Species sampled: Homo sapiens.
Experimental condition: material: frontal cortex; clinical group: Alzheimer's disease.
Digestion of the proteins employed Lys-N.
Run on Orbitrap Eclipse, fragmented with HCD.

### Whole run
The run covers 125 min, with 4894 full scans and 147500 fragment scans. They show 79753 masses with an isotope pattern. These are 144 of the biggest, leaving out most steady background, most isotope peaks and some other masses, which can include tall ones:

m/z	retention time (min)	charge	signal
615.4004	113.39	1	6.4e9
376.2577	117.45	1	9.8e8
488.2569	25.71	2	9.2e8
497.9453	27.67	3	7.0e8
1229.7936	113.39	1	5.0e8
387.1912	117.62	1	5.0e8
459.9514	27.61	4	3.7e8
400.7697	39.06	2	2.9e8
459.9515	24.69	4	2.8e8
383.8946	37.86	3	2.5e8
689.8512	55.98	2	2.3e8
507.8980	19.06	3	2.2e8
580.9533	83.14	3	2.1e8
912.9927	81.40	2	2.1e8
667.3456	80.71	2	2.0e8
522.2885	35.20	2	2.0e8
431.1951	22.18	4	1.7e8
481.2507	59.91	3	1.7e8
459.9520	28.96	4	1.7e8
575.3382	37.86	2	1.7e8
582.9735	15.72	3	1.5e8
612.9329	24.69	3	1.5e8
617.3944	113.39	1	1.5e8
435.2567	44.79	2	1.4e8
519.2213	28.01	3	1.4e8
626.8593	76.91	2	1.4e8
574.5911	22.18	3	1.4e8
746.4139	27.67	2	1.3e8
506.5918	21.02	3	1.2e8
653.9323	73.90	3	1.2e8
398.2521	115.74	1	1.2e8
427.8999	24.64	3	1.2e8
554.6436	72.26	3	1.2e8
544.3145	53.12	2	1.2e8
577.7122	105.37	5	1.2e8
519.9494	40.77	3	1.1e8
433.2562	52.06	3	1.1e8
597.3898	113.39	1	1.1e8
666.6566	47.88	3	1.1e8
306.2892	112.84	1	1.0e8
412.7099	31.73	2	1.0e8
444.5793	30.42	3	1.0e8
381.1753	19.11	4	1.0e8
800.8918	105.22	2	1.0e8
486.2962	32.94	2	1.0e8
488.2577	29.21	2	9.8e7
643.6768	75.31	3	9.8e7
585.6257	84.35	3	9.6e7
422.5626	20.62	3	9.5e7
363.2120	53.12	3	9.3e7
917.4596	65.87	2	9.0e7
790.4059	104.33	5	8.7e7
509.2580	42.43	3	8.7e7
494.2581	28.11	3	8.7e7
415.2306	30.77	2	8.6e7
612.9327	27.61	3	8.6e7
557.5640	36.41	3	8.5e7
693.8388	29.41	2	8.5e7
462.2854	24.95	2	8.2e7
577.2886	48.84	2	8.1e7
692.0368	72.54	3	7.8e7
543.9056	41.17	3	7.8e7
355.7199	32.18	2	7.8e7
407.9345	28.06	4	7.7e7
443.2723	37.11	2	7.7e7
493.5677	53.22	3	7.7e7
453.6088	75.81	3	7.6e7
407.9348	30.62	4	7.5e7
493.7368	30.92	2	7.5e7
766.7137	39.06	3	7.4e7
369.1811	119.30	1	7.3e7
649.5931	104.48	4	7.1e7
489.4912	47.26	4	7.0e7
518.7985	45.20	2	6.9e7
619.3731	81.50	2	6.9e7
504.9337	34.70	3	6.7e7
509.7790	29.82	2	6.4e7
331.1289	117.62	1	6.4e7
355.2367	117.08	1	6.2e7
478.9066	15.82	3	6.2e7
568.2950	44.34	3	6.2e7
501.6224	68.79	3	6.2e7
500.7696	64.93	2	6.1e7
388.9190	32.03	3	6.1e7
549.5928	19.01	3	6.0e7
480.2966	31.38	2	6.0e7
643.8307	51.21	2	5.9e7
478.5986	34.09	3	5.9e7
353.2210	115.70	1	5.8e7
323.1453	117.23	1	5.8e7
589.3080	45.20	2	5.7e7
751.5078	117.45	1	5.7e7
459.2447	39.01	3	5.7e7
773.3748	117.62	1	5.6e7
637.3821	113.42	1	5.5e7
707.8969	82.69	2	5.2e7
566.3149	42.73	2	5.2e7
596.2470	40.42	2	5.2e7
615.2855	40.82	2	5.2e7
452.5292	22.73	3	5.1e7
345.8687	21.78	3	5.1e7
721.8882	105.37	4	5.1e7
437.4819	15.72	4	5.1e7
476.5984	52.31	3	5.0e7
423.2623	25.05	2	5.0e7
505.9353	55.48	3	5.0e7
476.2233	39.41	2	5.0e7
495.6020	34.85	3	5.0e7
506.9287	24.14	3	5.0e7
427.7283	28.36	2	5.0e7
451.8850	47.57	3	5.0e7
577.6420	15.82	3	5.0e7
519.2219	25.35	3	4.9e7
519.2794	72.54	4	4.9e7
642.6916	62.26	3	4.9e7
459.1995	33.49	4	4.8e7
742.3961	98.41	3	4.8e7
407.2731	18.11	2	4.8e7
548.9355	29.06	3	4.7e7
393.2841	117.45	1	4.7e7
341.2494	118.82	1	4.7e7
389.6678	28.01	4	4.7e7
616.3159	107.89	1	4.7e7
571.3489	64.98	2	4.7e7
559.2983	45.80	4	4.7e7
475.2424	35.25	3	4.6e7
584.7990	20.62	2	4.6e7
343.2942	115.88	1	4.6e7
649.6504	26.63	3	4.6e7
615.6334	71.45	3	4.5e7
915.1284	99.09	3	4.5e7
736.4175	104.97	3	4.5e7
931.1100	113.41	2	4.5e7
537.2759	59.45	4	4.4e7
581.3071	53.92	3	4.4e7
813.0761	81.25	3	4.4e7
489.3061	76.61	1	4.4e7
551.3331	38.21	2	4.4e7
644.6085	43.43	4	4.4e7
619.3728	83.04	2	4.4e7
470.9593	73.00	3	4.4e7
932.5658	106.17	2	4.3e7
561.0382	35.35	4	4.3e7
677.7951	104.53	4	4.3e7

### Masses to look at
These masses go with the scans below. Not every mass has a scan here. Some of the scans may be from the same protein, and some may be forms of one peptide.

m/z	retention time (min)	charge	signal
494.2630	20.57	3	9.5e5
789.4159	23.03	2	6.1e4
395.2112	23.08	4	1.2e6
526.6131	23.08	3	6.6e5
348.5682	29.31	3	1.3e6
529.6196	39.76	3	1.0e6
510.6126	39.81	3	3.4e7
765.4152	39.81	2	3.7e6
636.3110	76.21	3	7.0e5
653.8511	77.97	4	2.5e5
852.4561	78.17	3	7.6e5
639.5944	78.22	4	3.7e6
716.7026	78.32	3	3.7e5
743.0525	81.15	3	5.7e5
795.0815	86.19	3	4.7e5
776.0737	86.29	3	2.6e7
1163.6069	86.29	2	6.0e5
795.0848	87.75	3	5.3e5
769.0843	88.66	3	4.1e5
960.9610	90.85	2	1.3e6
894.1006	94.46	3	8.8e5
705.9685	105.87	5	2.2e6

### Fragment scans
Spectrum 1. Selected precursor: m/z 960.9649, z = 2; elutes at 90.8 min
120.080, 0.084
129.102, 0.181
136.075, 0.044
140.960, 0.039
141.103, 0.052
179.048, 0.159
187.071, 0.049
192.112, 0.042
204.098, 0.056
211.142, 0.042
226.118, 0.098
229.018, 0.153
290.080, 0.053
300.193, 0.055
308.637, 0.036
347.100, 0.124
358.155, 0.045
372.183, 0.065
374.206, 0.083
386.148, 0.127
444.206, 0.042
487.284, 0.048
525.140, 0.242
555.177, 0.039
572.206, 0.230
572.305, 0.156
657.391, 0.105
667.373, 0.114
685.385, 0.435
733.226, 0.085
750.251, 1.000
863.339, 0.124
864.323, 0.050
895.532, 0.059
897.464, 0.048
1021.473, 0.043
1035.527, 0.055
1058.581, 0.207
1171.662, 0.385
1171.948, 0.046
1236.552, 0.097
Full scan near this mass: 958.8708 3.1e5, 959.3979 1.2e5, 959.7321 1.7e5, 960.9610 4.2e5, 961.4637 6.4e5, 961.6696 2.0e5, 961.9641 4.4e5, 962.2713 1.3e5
Interpretation: KAGDTVIPLYIPQC(+57.02)GEC(+57.02)
ID confidence: high, 99%
Fragment ions:
  750.251 y6
  685.385 b7
  1171.662 b11
  525.140 y4
  1058.581 b10
  179.048 y1
  572.305 b6
  386.148 internal PQC(+57.02)
  863.339 y7
  347.100 y3-18
  667.373 b7-18
  657.391 a7
  226.118 internal PQ
  1236.552 y10
  733.226 y6-17
  374.206 internal PLY
  372.183 b4
  895.532 b9
  290.080 y2-18
  187.071 internal GE
  136.075 immonium Y
  211.142 internal IP

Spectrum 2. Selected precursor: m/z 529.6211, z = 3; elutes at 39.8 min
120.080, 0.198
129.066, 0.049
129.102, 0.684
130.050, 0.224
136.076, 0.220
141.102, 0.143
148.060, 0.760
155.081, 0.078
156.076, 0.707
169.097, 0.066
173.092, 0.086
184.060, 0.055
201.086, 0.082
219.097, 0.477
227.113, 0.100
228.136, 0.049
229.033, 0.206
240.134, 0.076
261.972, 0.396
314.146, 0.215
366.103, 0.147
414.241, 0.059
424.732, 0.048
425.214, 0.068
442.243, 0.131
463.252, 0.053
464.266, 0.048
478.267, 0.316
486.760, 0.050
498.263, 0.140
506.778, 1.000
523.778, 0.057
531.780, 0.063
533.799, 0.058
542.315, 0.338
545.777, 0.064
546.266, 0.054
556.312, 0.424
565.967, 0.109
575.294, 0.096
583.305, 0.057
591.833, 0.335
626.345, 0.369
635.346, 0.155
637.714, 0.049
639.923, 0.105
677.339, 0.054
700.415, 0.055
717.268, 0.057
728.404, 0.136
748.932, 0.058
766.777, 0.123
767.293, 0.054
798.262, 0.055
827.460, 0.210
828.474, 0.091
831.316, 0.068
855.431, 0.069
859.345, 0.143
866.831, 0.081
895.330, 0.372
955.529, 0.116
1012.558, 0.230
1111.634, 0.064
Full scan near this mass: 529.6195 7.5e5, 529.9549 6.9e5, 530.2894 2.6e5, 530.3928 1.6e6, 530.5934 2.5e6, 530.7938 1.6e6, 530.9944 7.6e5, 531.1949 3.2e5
Interpretation: KTRE(+57.02)GVVQGVASVAE
ID confidence: low, 60%
Other contenders: K(+57.02)TREGVVQGVASVAE (very low, 5%)
Localization is not certain.
Fragment ions, taking the likeliest candidate:
  506.778 b9^2+
  148.060 y1
  219.097 y2
  556.312 b10^2+
  626.345 b12-18^2+
  591.833 b11^2+
  478.267 b8^2+
  1012.558 b9
  130.050 y1-18
  827.460 b7
  635.346 b12^2+
  498.263 b9-17^2+
  728.404 b6
  955.529 b8
  575.294 y6
  201.086 y2-18
  414.241 b7^2+
  228.136 internal VQ

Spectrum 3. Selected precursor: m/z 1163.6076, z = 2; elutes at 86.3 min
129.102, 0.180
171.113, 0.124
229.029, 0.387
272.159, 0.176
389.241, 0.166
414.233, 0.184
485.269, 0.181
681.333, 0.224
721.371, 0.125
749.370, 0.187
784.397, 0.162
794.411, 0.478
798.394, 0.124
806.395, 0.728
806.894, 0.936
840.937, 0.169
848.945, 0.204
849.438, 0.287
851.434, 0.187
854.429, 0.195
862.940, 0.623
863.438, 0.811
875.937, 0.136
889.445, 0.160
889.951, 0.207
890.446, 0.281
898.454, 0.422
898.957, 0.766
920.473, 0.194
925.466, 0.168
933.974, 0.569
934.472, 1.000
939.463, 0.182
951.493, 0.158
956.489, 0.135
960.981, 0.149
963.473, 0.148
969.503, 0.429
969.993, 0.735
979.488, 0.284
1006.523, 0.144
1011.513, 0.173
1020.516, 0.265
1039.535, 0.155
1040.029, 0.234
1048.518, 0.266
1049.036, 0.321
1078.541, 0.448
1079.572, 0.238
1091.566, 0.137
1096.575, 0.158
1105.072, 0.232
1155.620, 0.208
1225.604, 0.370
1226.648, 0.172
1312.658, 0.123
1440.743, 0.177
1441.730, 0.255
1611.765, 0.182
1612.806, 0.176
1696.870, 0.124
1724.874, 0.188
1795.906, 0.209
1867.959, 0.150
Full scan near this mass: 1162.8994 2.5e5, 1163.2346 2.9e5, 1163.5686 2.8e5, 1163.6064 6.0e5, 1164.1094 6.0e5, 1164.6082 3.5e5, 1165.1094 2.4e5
Interpretation: KEQASHLGGAVFSGAGNIAAATGLV
ID confidence: high, 99%
Fragment ions:
  934.472 b20^2+ isotope
  806.894 b17^2+ isotope
  863.438 b18^2+ isotope
  898.957 b19^2+ isotope
  806.395 b17^2+
  862.940 b18^2+
  933.974 b20^2+
  794.411 b7
  969.503 b21^2+
  898.454 b19^2+
  979.488 b10
  890.446 b9-18
  1048.518 b23^2+
  1040.029 b23-17^2+
  1105.072 b24^2+
  681.333 b6
  1795.906 b19
  889.951 b19-17^2+
  854.429 b18-17^2+
  1724.874 b18
  851.434 b8
  749.370 b16^2+
  1611.765 b17
  1440.743 b15
  272.159 internal TGL
  1011.513 b22-17^2+
  925.466 b20-17^2+
  389.241 y4
  889.445 b19-18^2+
  1096.575 b24-17^2+
  951.493 a10
  1039.535 b23-18^2+
  960.981 b21-17^2+
  171.113 internal LG
  1696.870 a18
  1312.658 b13

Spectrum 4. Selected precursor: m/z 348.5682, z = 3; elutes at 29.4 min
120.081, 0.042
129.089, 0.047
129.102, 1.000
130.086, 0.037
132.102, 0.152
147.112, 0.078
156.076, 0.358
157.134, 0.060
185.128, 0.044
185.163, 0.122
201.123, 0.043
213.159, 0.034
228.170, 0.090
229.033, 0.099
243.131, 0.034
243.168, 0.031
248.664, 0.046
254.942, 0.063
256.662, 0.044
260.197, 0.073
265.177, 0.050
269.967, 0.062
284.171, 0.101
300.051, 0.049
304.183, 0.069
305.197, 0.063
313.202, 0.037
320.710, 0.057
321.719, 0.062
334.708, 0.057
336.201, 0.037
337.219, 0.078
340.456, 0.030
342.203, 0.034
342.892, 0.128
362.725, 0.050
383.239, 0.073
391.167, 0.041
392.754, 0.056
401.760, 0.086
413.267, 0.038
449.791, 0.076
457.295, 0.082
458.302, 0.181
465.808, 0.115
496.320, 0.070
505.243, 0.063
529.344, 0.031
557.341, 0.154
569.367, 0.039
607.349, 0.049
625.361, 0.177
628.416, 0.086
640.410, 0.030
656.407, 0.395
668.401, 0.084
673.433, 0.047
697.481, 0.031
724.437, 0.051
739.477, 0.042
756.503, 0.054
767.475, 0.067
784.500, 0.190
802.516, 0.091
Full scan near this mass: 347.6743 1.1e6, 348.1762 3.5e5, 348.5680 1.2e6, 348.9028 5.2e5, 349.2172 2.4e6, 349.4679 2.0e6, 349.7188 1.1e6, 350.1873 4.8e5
Interpretation: unidentified

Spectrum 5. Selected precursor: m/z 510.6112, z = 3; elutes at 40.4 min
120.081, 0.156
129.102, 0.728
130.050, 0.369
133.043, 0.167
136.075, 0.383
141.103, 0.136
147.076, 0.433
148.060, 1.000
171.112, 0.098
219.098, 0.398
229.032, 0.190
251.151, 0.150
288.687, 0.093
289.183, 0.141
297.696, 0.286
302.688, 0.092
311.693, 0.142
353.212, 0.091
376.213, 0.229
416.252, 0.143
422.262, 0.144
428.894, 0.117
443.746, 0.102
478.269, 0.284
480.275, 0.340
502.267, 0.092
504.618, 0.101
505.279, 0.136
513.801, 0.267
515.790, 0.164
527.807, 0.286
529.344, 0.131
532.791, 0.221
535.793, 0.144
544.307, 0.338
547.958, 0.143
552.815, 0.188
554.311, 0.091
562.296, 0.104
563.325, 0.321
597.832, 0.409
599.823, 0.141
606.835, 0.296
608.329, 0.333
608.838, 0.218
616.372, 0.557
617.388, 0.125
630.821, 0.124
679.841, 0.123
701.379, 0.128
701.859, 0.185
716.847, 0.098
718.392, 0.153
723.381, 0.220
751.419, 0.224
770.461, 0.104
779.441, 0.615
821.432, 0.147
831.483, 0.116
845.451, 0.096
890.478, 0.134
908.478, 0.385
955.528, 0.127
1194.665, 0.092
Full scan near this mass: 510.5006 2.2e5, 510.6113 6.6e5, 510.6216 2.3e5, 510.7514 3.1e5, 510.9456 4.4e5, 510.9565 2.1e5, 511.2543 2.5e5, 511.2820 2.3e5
Interpretation: KTREGVVQGVASVAE
ID confidence: high, 99%
Fragment ions:
  148.060 y1
  597.832 b12-18^2+
  219.098 y2
  130.050 y1-18
  563.325 b11^2+
  606.835 b12^2+
  527.807 b10^2+
  478.269 b9^2+
  701.379 y14^2+
  955.528 b9
  770.461 b7
  504.618 p-18^3+
  1194.665 b12-18
  554.311 b5-18
Apparently also in the isolation window: KRHSLEYSLRIQ [z=3] - y1 147.076, b3 422.262, y4 529.344, b6 751.419, y6 779.441, y7 908.478

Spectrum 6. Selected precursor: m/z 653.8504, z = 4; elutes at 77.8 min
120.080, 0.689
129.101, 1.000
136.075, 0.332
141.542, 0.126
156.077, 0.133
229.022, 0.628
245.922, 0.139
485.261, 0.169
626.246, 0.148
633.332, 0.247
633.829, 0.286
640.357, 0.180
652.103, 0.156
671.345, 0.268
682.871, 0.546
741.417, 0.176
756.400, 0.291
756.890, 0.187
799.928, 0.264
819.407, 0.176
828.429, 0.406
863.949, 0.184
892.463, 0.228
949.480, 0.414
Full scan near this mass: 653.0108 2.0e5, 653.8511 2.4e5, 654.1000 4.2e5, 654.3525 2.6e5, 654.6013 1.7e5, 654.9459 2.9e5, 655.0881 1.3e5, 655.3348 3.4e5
Interpretation: KTKEQASH(+57.02)LGGAVFSGAGNIAAATGLV
ID confidence: very low, 20%
Other contenders: KTK(+57.02)EQASHLGGAVFSGAGNIAAATGLV (very low, 10%); KTKE(+57.02)QASHLGGAVFSGAGNIAAATGLV (very low, 10%)
Localization is not certain.
Fragment ions, taking the likeliest candidate:
  120.080 immonium F
  682.871 b13^2+
  949.480 b19^2+
  828.429 b16^2+
  756.400 b14^2+
  633.829 b12^2+ isotope
  799.928 b15^2+
  633.332 b12^2+
  892.463 b18^2+
  863.949 b17^2+

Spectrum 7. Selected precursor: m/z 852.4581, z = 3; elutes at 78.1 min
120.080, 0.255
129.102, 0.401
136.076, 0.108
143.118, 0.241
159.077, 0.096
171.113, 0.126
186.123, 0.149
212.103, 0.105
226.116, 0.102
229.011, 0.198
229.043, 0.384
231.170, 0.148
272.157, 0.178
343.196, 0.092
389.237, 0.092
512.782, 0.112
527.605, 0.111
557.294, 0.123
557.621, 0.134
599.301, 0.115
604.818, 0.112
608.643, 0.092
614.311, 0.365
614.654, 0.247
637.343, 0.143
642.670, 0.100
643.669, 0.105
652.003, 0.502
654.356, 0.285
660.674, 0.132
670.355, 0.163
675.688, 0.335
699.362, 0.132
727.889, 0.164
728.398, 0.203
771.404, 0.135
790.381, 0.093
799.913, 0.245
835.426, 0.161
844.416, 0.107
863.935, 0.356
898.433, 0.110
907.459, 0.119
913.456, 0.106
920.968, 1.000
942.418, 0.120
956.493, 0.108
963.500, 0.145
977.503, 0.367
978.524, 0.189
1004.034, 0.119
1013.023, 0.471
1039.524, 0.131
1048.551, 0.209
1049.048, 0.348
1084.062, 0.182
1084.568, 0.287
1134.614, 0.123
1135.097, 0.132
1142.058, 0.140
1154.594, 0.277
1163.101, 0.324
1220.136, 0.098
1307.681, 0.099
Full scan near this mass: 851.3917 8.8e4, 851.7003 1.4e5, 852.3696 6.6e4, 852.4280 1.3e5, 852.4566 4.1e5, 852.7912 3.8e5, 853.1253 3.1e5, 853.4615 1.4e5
Against scan 3, this peptide measures about 229.15 Da heavier. Shared peaks include that scan's y4. Shifted by that mass, divided by the ion's charge: that scan's b16^2+ to 863.935 (b18^2+ here), b17^2+ to 920.968 (b19^2+ here), b18^2+ to 977.503 (b20^2+ here), b19^2+ to 1013.023 (b21^2+ here), b20^2+ to 1048.551 (b22^2+ here).
Interpretation: KTKEQASHLGGAVFSGAGNIAAATGLV
ID confidence: high, 99%
Fragment ions:
  920.968 b19^2+
  1013.023 b21^2+
  977.503 b20^2+
  863.935 b18^2+
  1049.048 b22^2+ isotope
  1163.101 b25^2+
  1084.568 y13-17
  654.356 b13^2+
  1154.594 b25-17^2+
  120.080 immonium F
  799.913 b16^2+
  1048.551 b22^2+
  1084.062 b23^2+
  272.157 internal TGL
  727.889 b14^2+
  835.426 b17^2+
  231.170 y2
  771.404 b15^2+
  1039.524 b22-18^2+
  171.113 b3-17^2+
  1004.034 b21-18^2+
  604.818 b12^2+
  1307.681 b13
  159.077 internal AS
  343.196 internal ATGL
  389.237 y4

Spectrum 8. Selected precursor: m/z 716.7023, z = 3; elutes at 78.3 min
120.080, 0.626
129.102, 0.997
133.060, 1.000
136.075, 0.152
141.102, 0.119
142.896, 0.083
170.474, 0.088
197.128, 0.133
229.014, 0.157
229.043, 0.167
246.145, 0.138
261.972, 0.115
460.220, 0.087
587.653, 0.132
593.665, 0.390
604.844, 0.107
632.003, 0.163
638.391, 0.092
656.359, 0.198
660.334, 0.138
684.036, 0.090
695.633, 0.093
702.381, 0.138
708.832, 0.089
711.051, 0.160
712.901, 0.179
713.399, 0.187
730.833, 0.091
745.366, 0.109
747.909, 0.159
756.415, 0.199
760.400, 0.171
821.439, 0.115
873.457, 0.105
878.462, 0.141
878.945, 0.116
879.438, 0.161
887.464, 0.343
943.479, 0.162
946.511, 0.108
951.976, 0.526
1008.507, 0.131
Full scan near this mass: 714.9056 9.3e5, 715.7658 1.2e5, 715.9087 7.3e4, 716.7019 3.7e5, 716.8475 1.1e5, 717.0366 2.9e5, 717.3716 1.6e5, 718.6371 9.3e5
Interpretation: KIKVDEFVTHNLSFDEIN
ID confidence: fairly high, 90%
Fragment ions:
  133.060 y1
  120.080 immonium F
  951.976 b16^2+
  887.464 b15^2+
  756.415 b13^2+
  656.359 b11^2+
  713.399 b12^2+ isotope
  712.901 b12^2+
  943.479 b16-17^2+
  747.909 b13-17^2+
  878.462 b15-18^2+
  246.145 y2
  1008.507 b17^2+
  878.945 b15-17^2+
  821.439 b14-17^2+

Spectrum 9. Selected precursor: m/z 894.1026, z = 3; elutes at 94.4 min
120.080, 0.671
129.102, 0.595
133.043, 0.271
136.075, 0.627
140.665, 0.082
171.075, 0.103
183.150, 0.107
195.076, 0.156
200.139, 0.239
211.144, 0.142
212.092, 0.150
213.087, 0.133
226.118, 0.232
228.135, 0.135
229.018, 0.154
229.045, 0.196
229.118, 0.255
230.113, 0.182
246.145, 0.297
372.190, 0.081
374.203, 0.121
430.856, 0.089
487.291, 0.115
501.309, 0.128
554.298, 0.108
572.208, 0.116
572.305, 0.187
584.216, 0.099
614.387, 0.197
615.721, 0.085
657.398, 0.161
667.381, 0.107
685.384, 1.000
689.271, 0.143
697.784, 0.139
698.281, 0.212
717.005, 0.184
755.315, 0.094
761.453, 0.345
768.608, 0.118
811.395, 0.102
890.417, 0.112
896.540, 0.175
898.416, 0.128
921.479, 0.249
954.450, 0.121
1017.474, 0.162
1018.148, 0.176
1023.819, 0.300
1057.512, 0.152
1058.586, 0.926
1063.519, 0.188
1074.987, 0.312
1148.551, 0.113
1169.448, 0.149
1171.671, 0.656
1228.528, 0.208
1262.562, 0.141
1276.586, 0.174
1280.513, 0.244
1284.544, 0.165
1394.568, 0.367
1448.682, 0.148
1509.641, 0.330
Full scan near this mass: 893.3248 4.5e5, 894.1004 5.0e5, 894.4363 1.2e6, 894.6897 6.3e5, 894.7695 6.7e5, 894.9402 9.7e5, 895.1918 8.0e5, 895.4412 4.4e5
Relative to scan 1, this peptide measures about 759.37 Da heavier. Recurring here: scan 1's b4, b6, b7, b10 and b11. Shifted by that mass: that scan's y6 to 1509.641 (y12 here).
Interpretation: KAGDTVIPLYIPQC(+57.02)GEC(+57.02)KFC(+57.02)LNP
ID confidence: fairly high, 90%
Fragment ions:
  685.384 b7
  1058.586 b10
  120.080 b3-18^2+
  1171.671 b11
  136.075 immonium Y
  1394.568 y11-18
  1509.641 y12
  133.043 immonium C(cam)
  200.139 b2
  226.118 internal PQ
  698.281 y11-17^2+
  572.305 b6
  230.113 y2
  1276.586 y22^2+
  211.144 internal IP
  697.784 y11-18^2+
  228.135 internal LN
  213.087 y2-17
  572.208 internal PQC(+57.02)GE
  487.291 internal IPLY
  554.298 b6-18
  183.150 internal IP-28
  667.381 b7-18
  755.315 y12^2+
  372.190 b4

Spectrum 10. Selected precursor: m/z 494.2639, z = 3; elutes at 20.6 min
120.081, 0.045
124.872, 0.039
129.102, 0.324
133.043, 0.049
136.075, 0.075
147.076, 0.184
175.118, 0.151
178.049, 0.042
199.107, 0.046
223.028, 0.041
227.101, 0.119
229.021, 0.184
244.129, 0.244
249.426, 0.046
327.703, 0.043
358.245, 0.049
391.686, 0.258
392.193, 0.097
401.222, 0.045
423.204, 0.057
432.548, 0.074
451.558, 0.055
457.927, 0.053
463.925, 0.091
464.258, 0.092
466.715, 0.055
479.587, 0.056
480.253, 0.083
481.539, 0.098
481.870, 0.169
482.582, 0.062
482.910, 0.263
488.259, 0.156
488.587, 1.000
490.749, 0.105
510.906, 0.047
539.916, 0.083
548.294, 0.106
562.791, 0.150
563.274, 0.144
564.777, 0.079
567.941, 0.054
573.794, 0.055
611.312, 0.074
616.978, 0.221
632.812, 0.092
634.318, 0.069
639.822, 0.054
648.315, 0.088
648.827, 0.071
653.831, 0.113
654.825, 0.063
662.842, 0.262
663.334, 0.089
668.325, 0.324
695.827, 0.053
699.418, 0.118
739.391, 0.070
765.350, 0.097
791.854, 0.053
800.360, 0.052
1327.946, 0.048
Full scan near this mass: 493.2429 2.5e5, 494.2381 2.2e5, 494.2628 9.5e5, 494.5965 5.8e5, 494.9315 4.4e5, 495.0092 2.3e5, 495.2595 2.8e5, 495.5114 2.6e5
Interpretation: KARLTEGC(+57.02)SFRR
ID confidence: medium, 80%
Fragment ions:
  488.587 p-17^3+
  668.325 y11-17^2+
  391.686 y6^2+
  488.259 p-18^3+
  175.118 y1
  563.274 y9^2+
  699.418 b6
  653.831 b11^2+
  548.294 y4-17
  765.350 y6-17
  632.812 y10-17^2+
  739.391 b7-17
  133.043 immonium C(cam)
  120.081 immonium F

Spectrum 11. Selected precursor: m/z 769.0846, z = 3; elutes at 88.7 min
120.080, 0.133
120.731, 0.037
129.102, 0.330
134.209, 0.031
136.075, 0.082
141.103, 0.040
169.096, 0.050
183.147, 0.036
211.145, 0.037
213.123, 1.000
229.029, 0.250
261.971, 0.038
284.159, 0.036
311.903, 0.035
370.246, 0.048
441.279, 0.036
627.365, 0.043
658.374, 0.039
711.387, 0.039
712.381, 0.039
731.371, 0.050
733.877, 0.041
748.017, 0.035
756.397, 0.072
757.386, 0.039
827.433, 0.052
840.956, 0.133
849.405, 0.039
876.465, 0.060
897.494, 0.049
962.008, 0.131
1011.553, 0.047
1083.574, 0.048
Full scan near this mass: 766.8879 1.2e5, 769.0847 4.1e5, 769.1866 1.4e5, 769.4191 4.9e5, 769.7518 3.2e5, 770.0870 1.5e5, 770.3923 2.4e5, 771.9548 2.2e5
Interpretation: KAAVAWEAGKPLSIEEIEVAPP
ID confidence: high, 99%
Fragment ions:
  213.123 y2
  840.956 b16^2+
  962.008 b18^2+
  756.397 b7
  827.433 b8
  169.096 internal AP
  897.494 b17^2+
  370.246 b4
  1083.574 y10
  1011.553 b19^2+
  627.365 b6
  141.103 internal AP-28
  711.387 y13^2+
  211.145 internal PL
  183.147 internal PL-28
  284.159 y3
  441.279 b5

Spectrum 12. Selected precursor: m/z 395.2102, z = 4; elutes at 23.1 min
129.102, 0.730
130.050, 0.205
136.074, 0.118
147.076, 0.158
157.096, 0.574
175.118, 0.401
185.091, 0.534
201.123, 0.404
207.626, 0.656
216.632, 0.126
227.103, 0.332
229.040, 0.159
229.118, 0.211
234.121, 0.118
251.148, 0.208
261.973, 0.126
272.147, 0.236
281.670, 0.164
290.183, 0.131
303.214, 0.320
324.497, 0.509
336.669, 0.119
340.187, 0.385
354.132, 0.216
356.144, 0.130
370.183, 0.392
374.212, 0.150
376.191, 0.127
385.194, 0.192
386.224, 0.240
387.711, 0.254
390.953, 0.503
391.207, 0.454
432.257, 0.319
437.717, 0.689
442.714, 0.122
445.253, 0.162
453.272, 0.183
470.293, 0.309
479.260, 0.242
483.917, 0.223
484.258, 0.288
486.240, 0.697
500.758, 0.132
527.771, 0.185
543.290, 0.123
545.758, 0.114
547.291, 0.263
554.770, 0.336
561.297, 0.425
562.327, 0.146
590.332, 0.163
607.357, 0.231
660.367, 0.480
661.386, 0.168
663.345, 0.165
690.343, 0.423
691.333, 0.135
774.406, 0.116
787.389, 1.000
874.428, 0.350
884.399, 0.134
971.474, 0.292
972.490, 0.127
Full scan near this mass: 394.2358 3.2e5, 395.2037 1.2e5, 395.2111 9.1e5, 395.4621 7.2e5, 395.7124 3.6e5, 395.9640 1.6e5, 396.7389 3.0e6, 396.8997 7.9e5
Interpretation: KDLLHPSPEEEKR
ID confidence: high, 99%
Fragment ions:
  787.389 y6
  486.240 y8^2+
  437.717 y7^2+
  207.626 y3-18^2+
  157.096 internal PS-28
  185.091 internal PS
  324.497 y8^3+
  390.953 p-17^4+
  391.207 p-17^4+ isotope
  561.297 y4
  690.343 y5
  201.123 internal DL-28
  175.118 y1
  370.183 y9^3+
  340.187 b3-17
  874.428 y7
  554.770 y9^2+
  227.103 b2-17
  303.214 y2
  432.257 y3
  470.293 b4
  971.474 y8
  387.711 b7-17^2+
  479.260 internal DLLH
  272.147 y4-18^2+
  607.357 b5
  483.917 y12^3+
  229.118 internal DL
  251.148 internal LH
  385.194 y6-18^2+
  453.272 b4-17
  590.332 b5-17
  500.758 b9-17^2+
  356.144 internal PEE
  216.632 y3^2+
  543.290 y4-18
  336.669 y5-18^2+
  774.406 b7-17
  545.758 y9-18^2+

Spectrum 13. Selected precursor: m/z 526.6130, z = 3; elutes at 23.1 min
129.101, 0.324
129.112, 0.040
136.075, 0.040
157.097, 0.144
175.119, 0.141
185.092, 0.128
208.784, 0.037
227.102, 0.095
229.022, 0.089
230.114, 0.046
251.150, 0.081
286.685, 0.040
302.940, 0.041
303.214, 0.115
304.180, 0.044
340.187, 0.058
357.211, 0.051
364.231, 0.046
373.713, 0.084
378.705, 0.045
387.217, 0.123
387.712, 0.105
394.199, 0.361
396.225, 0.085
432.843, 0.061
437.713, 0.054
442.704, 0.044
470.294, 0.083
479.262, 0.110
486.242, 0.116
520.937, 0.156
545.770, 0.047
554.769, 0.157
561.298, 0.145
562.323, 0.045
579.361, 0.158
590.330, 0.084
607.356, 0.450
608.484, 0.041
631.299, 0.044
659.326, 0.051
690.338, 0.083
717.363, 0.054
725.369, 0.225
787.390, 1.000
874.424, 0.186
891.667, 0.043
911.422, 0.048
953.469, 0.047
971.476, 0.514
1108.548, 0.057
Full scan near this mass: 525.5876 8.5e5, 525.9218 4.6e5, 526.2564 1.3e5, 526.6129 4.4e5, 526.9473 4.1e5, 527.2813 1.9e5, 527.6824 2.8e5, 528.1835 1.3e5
The same neutral mass as scan 12, at another charge and at about the same time. The peaks in common include that scan's y4, y5, y6, y7, y7^2+, y8, y8^2+ and y9^2+.
Interpretation: KDLLHPSPEEEKR
ID confidence: high, 99%
Fragment ions:
  787.390 y6
  971.476 y8
  607.356 b5
  394.199 y6^2+
  725.369 y12^2+
  874.424 y7
  579.361 a5
  554.769 y9^2+
  520.937 p-17^3+
  561.298 y4
  157.097 internal PS-28
  175.119 y1
  185.092 internal PS
  387.217 b7-18^2+
  486.242 y8^2+
  303.214 y2
  479.262 internal DLLH
  387.712 b7-17^2+
  227.102 b2-17
  396.225 b7^2+
  590.330 b5-17
  690.338 y5
  470.294 b4
  251.150 internal LH
  340.187 b3-17
  1108.548 y9
  437.713 y7^2+
  357.211 b3
  953.469 y8-18
  545.770 y9-18^2+
  364.231 internal LLH
  304.180 b5^2+
  129.112 immonium R

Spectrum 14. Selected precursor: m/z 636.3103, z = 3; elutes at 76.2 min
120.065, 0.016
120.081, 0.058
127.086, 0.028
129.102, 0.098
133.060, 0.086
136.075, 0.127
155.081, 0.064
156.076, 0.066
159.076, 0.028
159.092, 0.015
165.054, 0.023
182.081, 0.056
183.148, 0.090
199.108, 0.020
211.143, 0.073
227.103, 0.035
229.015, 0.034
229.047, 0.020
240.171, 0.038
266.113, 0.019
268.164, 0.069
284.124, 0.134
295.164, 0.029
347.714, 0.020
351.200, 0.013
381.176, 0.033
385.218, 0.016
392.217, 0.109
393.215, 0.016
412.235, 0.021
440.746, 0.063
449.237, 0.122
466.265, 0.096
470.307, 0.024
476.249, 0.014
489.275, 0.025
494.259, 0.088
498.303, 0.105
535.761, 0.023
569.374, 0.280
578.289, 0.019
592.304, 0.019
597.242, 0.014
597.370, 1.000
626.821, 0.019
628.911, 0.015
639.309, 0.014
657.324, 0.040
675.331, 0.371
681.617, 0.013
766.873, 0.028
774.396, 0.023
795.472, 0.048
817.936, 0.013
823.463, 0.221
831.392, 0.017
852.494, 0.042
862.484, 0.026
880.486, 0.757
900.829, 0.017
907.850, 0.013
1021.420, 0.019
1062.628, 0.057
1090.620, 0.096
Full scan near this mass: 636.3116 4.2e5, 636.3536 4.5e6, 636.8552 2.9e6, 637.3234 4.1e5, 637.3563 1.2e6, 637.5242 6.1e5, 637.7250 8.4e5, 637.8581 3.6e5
Relative to scan 8, this peptide measures about 241.18 Da lighter. Recurring here: scan 8's y1. Shifted by that mass, divided by the ion's charge: scan 8's b11^2+ to 535.761 (b9^2+ here), b12^2+ to 592.304 (b10^2+ here), b15^2+ to 766.873 (b13^2+ here), b16^2+ to 831.392 (b14^2+ here).
Interpretation: KVDEFVTHNLSFDEIN
ID confidence: medium, 65%
Fragment ions:
  133.060 y1
  211.143 b2-17
  120.081 immonium F
  766.873 b13^2+
  535.761 b9^2+
  626.821 b11-18^2+
  592.304 b10^2+
  831.392 b14^2+

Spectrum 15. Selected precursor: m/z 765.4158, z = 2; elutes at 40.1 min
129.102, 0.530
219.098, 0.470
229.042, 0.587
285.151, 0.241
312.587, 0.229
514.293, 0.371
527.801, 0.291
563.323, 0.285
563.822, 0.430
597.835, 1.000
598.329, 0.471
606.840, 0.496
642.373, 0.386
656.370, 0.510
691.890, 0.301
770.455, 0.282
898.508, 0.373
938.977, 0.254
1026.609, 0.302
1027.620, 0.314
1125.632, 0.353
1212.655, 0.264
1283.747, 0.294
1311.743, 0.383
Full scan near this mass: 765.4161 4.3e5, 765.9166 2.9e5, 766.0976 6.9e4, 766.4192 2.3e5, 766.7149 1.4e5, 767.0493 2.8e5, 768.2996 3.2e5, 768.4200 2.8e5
Same neutral mass as scan 5, at another charge and at about the same time. The peaks in common include that scan's b7, b10^2+, b11^2+, b12^2+ and y2.
Interpretation: KTREGVVQGVASVAE
ID confidence: high, 99%
Fragment ions:
  597.835 b12-18^2+
  656.370 b13^2+
  606.840 b12^2+
  598.329 b12-17^2+
  219.098 y2
  1311.743 b13
  898.508 b8
  1125.632 b11
  691.890 b14^2+
  1283.747 a13
  527.801 b10^2+
  563.323 b11^2+
  770.455 b7
  1212.655 b12

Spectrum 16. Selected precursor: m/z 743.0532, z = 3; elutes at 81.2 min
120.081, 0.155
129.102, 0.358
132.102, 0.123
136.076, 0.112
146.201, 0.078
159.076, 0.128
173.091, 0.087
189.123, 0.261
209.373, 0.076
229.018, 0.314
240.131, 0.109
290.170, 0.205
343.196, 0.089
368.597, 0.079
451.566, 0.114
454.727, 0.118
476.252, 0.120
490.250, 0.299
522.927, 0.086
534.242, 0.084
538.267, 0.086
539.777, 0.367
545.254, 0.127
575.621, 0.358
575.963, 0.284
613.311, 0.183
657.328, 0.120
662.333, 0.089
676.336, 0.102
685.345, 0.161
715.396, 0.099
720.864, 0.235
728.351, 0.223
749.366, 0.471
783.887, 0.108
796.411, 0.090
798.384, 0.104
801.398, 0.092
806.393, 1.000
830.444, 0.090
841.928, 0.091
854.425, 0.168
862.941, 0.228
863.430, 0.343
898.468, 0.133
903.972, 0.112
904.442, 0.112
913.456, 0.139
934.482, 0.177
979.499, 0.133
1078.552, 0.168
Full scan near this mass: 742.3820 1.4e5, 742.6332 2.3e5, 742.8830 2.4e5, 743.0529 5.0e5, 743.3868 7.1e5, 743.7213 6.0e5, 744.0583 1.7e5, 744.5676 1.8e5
Relative to scan 3, this peptide measures about 99.06 Da lighter. The peaks in common include that scan's b10, b16^2+, b17^2+, b18^2+ and b19^2+. Moved by the same mass: that scan's y4 to 290.170 (y3 here).
Interpretation: KEQASHLGGAVFSGAGNIAAATGL
ID confidence: high, 99%
Fragment ions:
  806.393 b17^2+
  749.366 b16^2+
  539.777 b11^2+
  490.250 b10^2+
  189.123 y2
  720.864 b15^2+
  862.941 b18^2+
  290.170 y3
  613.311 b12^2+
  854.425 b18-17^2+
  1078.552 b11
  685.345 b14^2+
  120.081 immonium F
  979.499 b10
  898.468 b19^2+
  159.076 internal AS
  132.102 y1
  454.727 b9^2+
  240.131 b2-18
  676.336 b14-18^2+
  343.196 y4-18
  173.091 internal AT

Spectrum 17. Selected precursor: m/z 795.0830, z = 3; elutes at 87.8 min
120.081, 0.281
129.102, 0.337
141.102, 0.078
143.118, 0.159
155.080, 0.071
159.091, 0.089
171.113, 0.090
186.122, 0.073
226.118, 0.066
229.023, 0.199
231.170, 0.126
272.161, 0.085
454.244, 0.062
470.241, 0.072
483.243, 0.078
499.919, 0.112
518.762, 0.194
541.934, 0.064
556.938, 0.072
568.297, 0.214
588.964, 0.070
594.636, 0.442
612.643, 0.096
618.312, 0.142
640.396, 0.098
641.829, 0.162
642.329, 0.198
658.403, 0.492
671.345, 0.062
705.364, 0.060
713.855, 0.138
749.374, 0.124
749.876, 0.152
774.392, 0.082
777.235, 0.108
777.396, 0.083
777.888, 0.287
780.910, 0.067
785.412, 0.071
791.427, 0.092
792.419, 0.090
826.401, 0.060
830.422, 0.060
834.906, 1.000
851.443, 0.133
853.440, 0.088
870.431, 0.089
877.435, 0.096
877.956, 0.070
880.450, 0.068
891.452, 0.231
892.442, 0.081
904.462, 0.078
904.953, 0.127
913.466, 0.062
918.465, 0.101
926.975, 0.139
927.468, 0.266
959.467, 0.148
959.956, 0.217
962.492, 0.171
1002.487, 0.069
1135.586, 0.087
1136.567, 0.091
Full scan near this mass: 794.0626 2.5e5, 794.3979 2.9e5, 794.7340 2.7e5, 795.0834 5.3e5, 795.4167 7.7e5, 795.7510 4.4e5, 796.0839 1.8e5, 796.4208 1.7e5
Interpretation: KEQASH(+57.02)LGGAVFSGAGNIAAATGLV
ID confidence: very low, 35%
Other contenders: (+57.02)-KEQASHLGGAVFSGAGNIAAATGLV (very low, 20%); KE(+57.02)QASHLGGAVFSGAGNIAAATGLV (very low, 15%); K(+57.02)EQASHLGGAVFSGAGNIAAATGLV (very low, 10%)
Localization is not certain.
Fragment ions, taking the likeliest candidate:
  834.906 b17^2+
  777.888 b16^2+
  120.081 immonium F
  891.452 b18^2+
  568.297 b11^2+
  642.329 b12^2+ isotope
  518.762 b10^2+
  962.492 b20^2+
  641.829 b12^2+
  749.876 b15^2+ isotope
  926.975 b19^2+
  713.855 b14^2+
  851.443 b7
  231.170 y2
  749.374 b15^2+
  918.465 b19-17^2+
  1135.586 b11
  272.161 internal TGL
  483.243 b9^2+
  826.401 b17-17^2+

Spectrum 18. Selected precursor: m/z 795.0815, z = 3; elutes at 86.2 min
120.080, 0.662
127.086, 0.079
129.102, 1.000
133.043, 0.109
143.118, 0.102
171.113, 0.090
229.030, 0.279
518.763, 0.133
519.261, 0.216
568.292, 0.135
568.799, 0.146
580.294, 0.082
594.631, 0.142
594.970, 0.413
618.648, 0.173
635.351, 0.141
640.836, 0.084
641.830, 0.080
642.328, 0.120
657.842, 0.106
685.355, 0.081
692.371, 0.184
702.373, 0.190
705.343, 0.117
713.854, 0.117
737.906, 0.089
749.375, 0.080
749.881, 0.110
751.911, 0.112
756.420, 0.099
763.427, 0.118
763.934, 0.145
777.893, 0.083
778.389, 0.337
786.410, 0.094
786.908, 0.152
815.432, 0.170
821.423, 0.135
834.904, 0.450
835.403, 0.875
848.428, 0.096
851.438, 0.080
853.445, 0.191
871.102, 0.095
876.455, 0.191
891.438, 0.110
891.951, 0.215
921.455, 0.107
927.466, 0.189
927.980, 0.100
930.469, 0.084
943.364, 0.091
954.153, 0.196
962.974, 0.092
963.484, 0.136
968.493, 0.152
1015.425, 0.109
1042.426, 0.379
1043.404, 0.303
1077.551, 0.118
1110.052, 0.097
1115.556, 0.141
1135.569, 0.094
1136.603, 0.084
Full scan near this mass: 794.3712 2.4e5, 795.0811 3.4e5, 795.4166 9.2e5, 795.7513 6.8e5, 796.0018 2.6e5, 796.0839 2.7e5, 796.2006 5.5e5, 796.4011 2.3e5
Interpretation: KEQASH(+57.02)LGGAVFSGAGNIAAATGLV
ID confidence: very low, 25%
Other contenders: KE(+57.02)QASHLGGAVFSGAGNIAAATGLV (very low, 10%)
Localization is not certain.
Fragment ions, taking the likeliest candidate:
  835.403 b17^2+ isotope
  120.080 immonium F
  834.904 b17^2+
  568.799 b11^2+ isotope
  568.292 b11^2+
  518.763 b10^2+
  642.328 b12^2+ isotope
  713.854 b14^2+
  705.343 b14-17^2+
  891.438 b18^2+
  749.881 b15^2+ isotope
  1135.569 b11
  777.893 b16^2+
  685.355 b13^2+
  749.375 b15^2+
  851.438 b7
  641.830 b12^2+

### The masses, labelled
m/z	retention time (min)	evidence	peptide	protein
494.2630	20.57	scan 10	KARLTEGC(+57.02)SFRR (uncertain)	RPS27 (or a close relative), if the peptide is right
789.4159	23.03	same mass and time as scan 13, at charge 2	KDLLHPSPEEEKR	RPS27
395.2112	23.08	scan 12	KDLLHPSPEEEKR	RPS27
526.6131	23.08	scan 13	KDLLHPSPEEEKR	RPS27
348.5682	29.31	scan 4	unassigned	-
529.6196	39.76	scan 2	KTRE(+57.02)GVVQGVASVAE (uncertain)	SNCB, if the peptide is right
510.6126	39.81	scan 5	KTREGVVQGVASVAE	SNCB
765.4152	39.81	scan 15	KTREGVVQGVASVAE	SNCB
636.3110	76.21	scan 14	KVDEFVTHNLSFDEIN (uncertain)	ADH5, if the peptide is right
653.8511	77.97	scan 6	KTKEQASH(+57.02)LGGAVFSGAGNIAAATGLV (only a guess)	SNCB, if the peptide is right
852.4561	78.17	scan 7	KTKEQASHLGGAVFSGAGNIAAATGLV	SNCB
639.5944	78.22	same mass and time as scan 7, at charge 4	KTKEQASHLGGAVFSGAGNIAAATGLV	SNCB
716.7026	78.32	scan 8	KIKVDEFVTHNLSFDEIN	ADH5
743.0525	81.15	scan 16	KEQASHLGGAVFSGAGNIAAATGL	SNCB
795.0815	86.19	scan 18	KEQASH(+57.02)LGGAVFSGAGNIAAATGLV (only a guess)	SNCB, if the peptide is right
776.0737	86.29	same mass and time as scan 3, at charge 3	KEQASHLGGAVFSGAGNIAAATGLV	SNCB
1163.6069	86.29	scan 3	KEQASHLGGAVFSGAGNIAAATGLV	SNCB
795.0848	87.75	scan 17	KEQASH(+57.02)LGGAVFSGAGNIAAATGLV (site uncertain)	SNCB
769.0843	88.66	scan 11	KAAVAWEAGKPLSIEEIEVAPP	ADH5
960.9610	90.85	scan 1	KAGDTVIPLYIPQC(+57.02)GEC(+57.02)	ADH5
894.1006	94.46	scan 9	KAGDTVIPLYIPQC(+57.02)GEC(+57.02)KFC(+57.02)LNP	ADH5
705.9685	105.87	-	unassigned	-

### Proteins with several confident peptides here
- Scans 1, 8, 9 and 11: 4 peptides of Alcohol dehydrogenase class-3 (ADH5, P11766). These scans cover residues 9-30, 84-106 and 339-356 of its 374 residues. Scan 14 may belong here too.
- Scans 3, 5, 7, 15, 16 and 17: 4 peptides of Beta-synuclein (SNCB, Q16143). These scans cover residues 43-84 of its 134 residues. Scans 2, 6 and 18 may belong here too.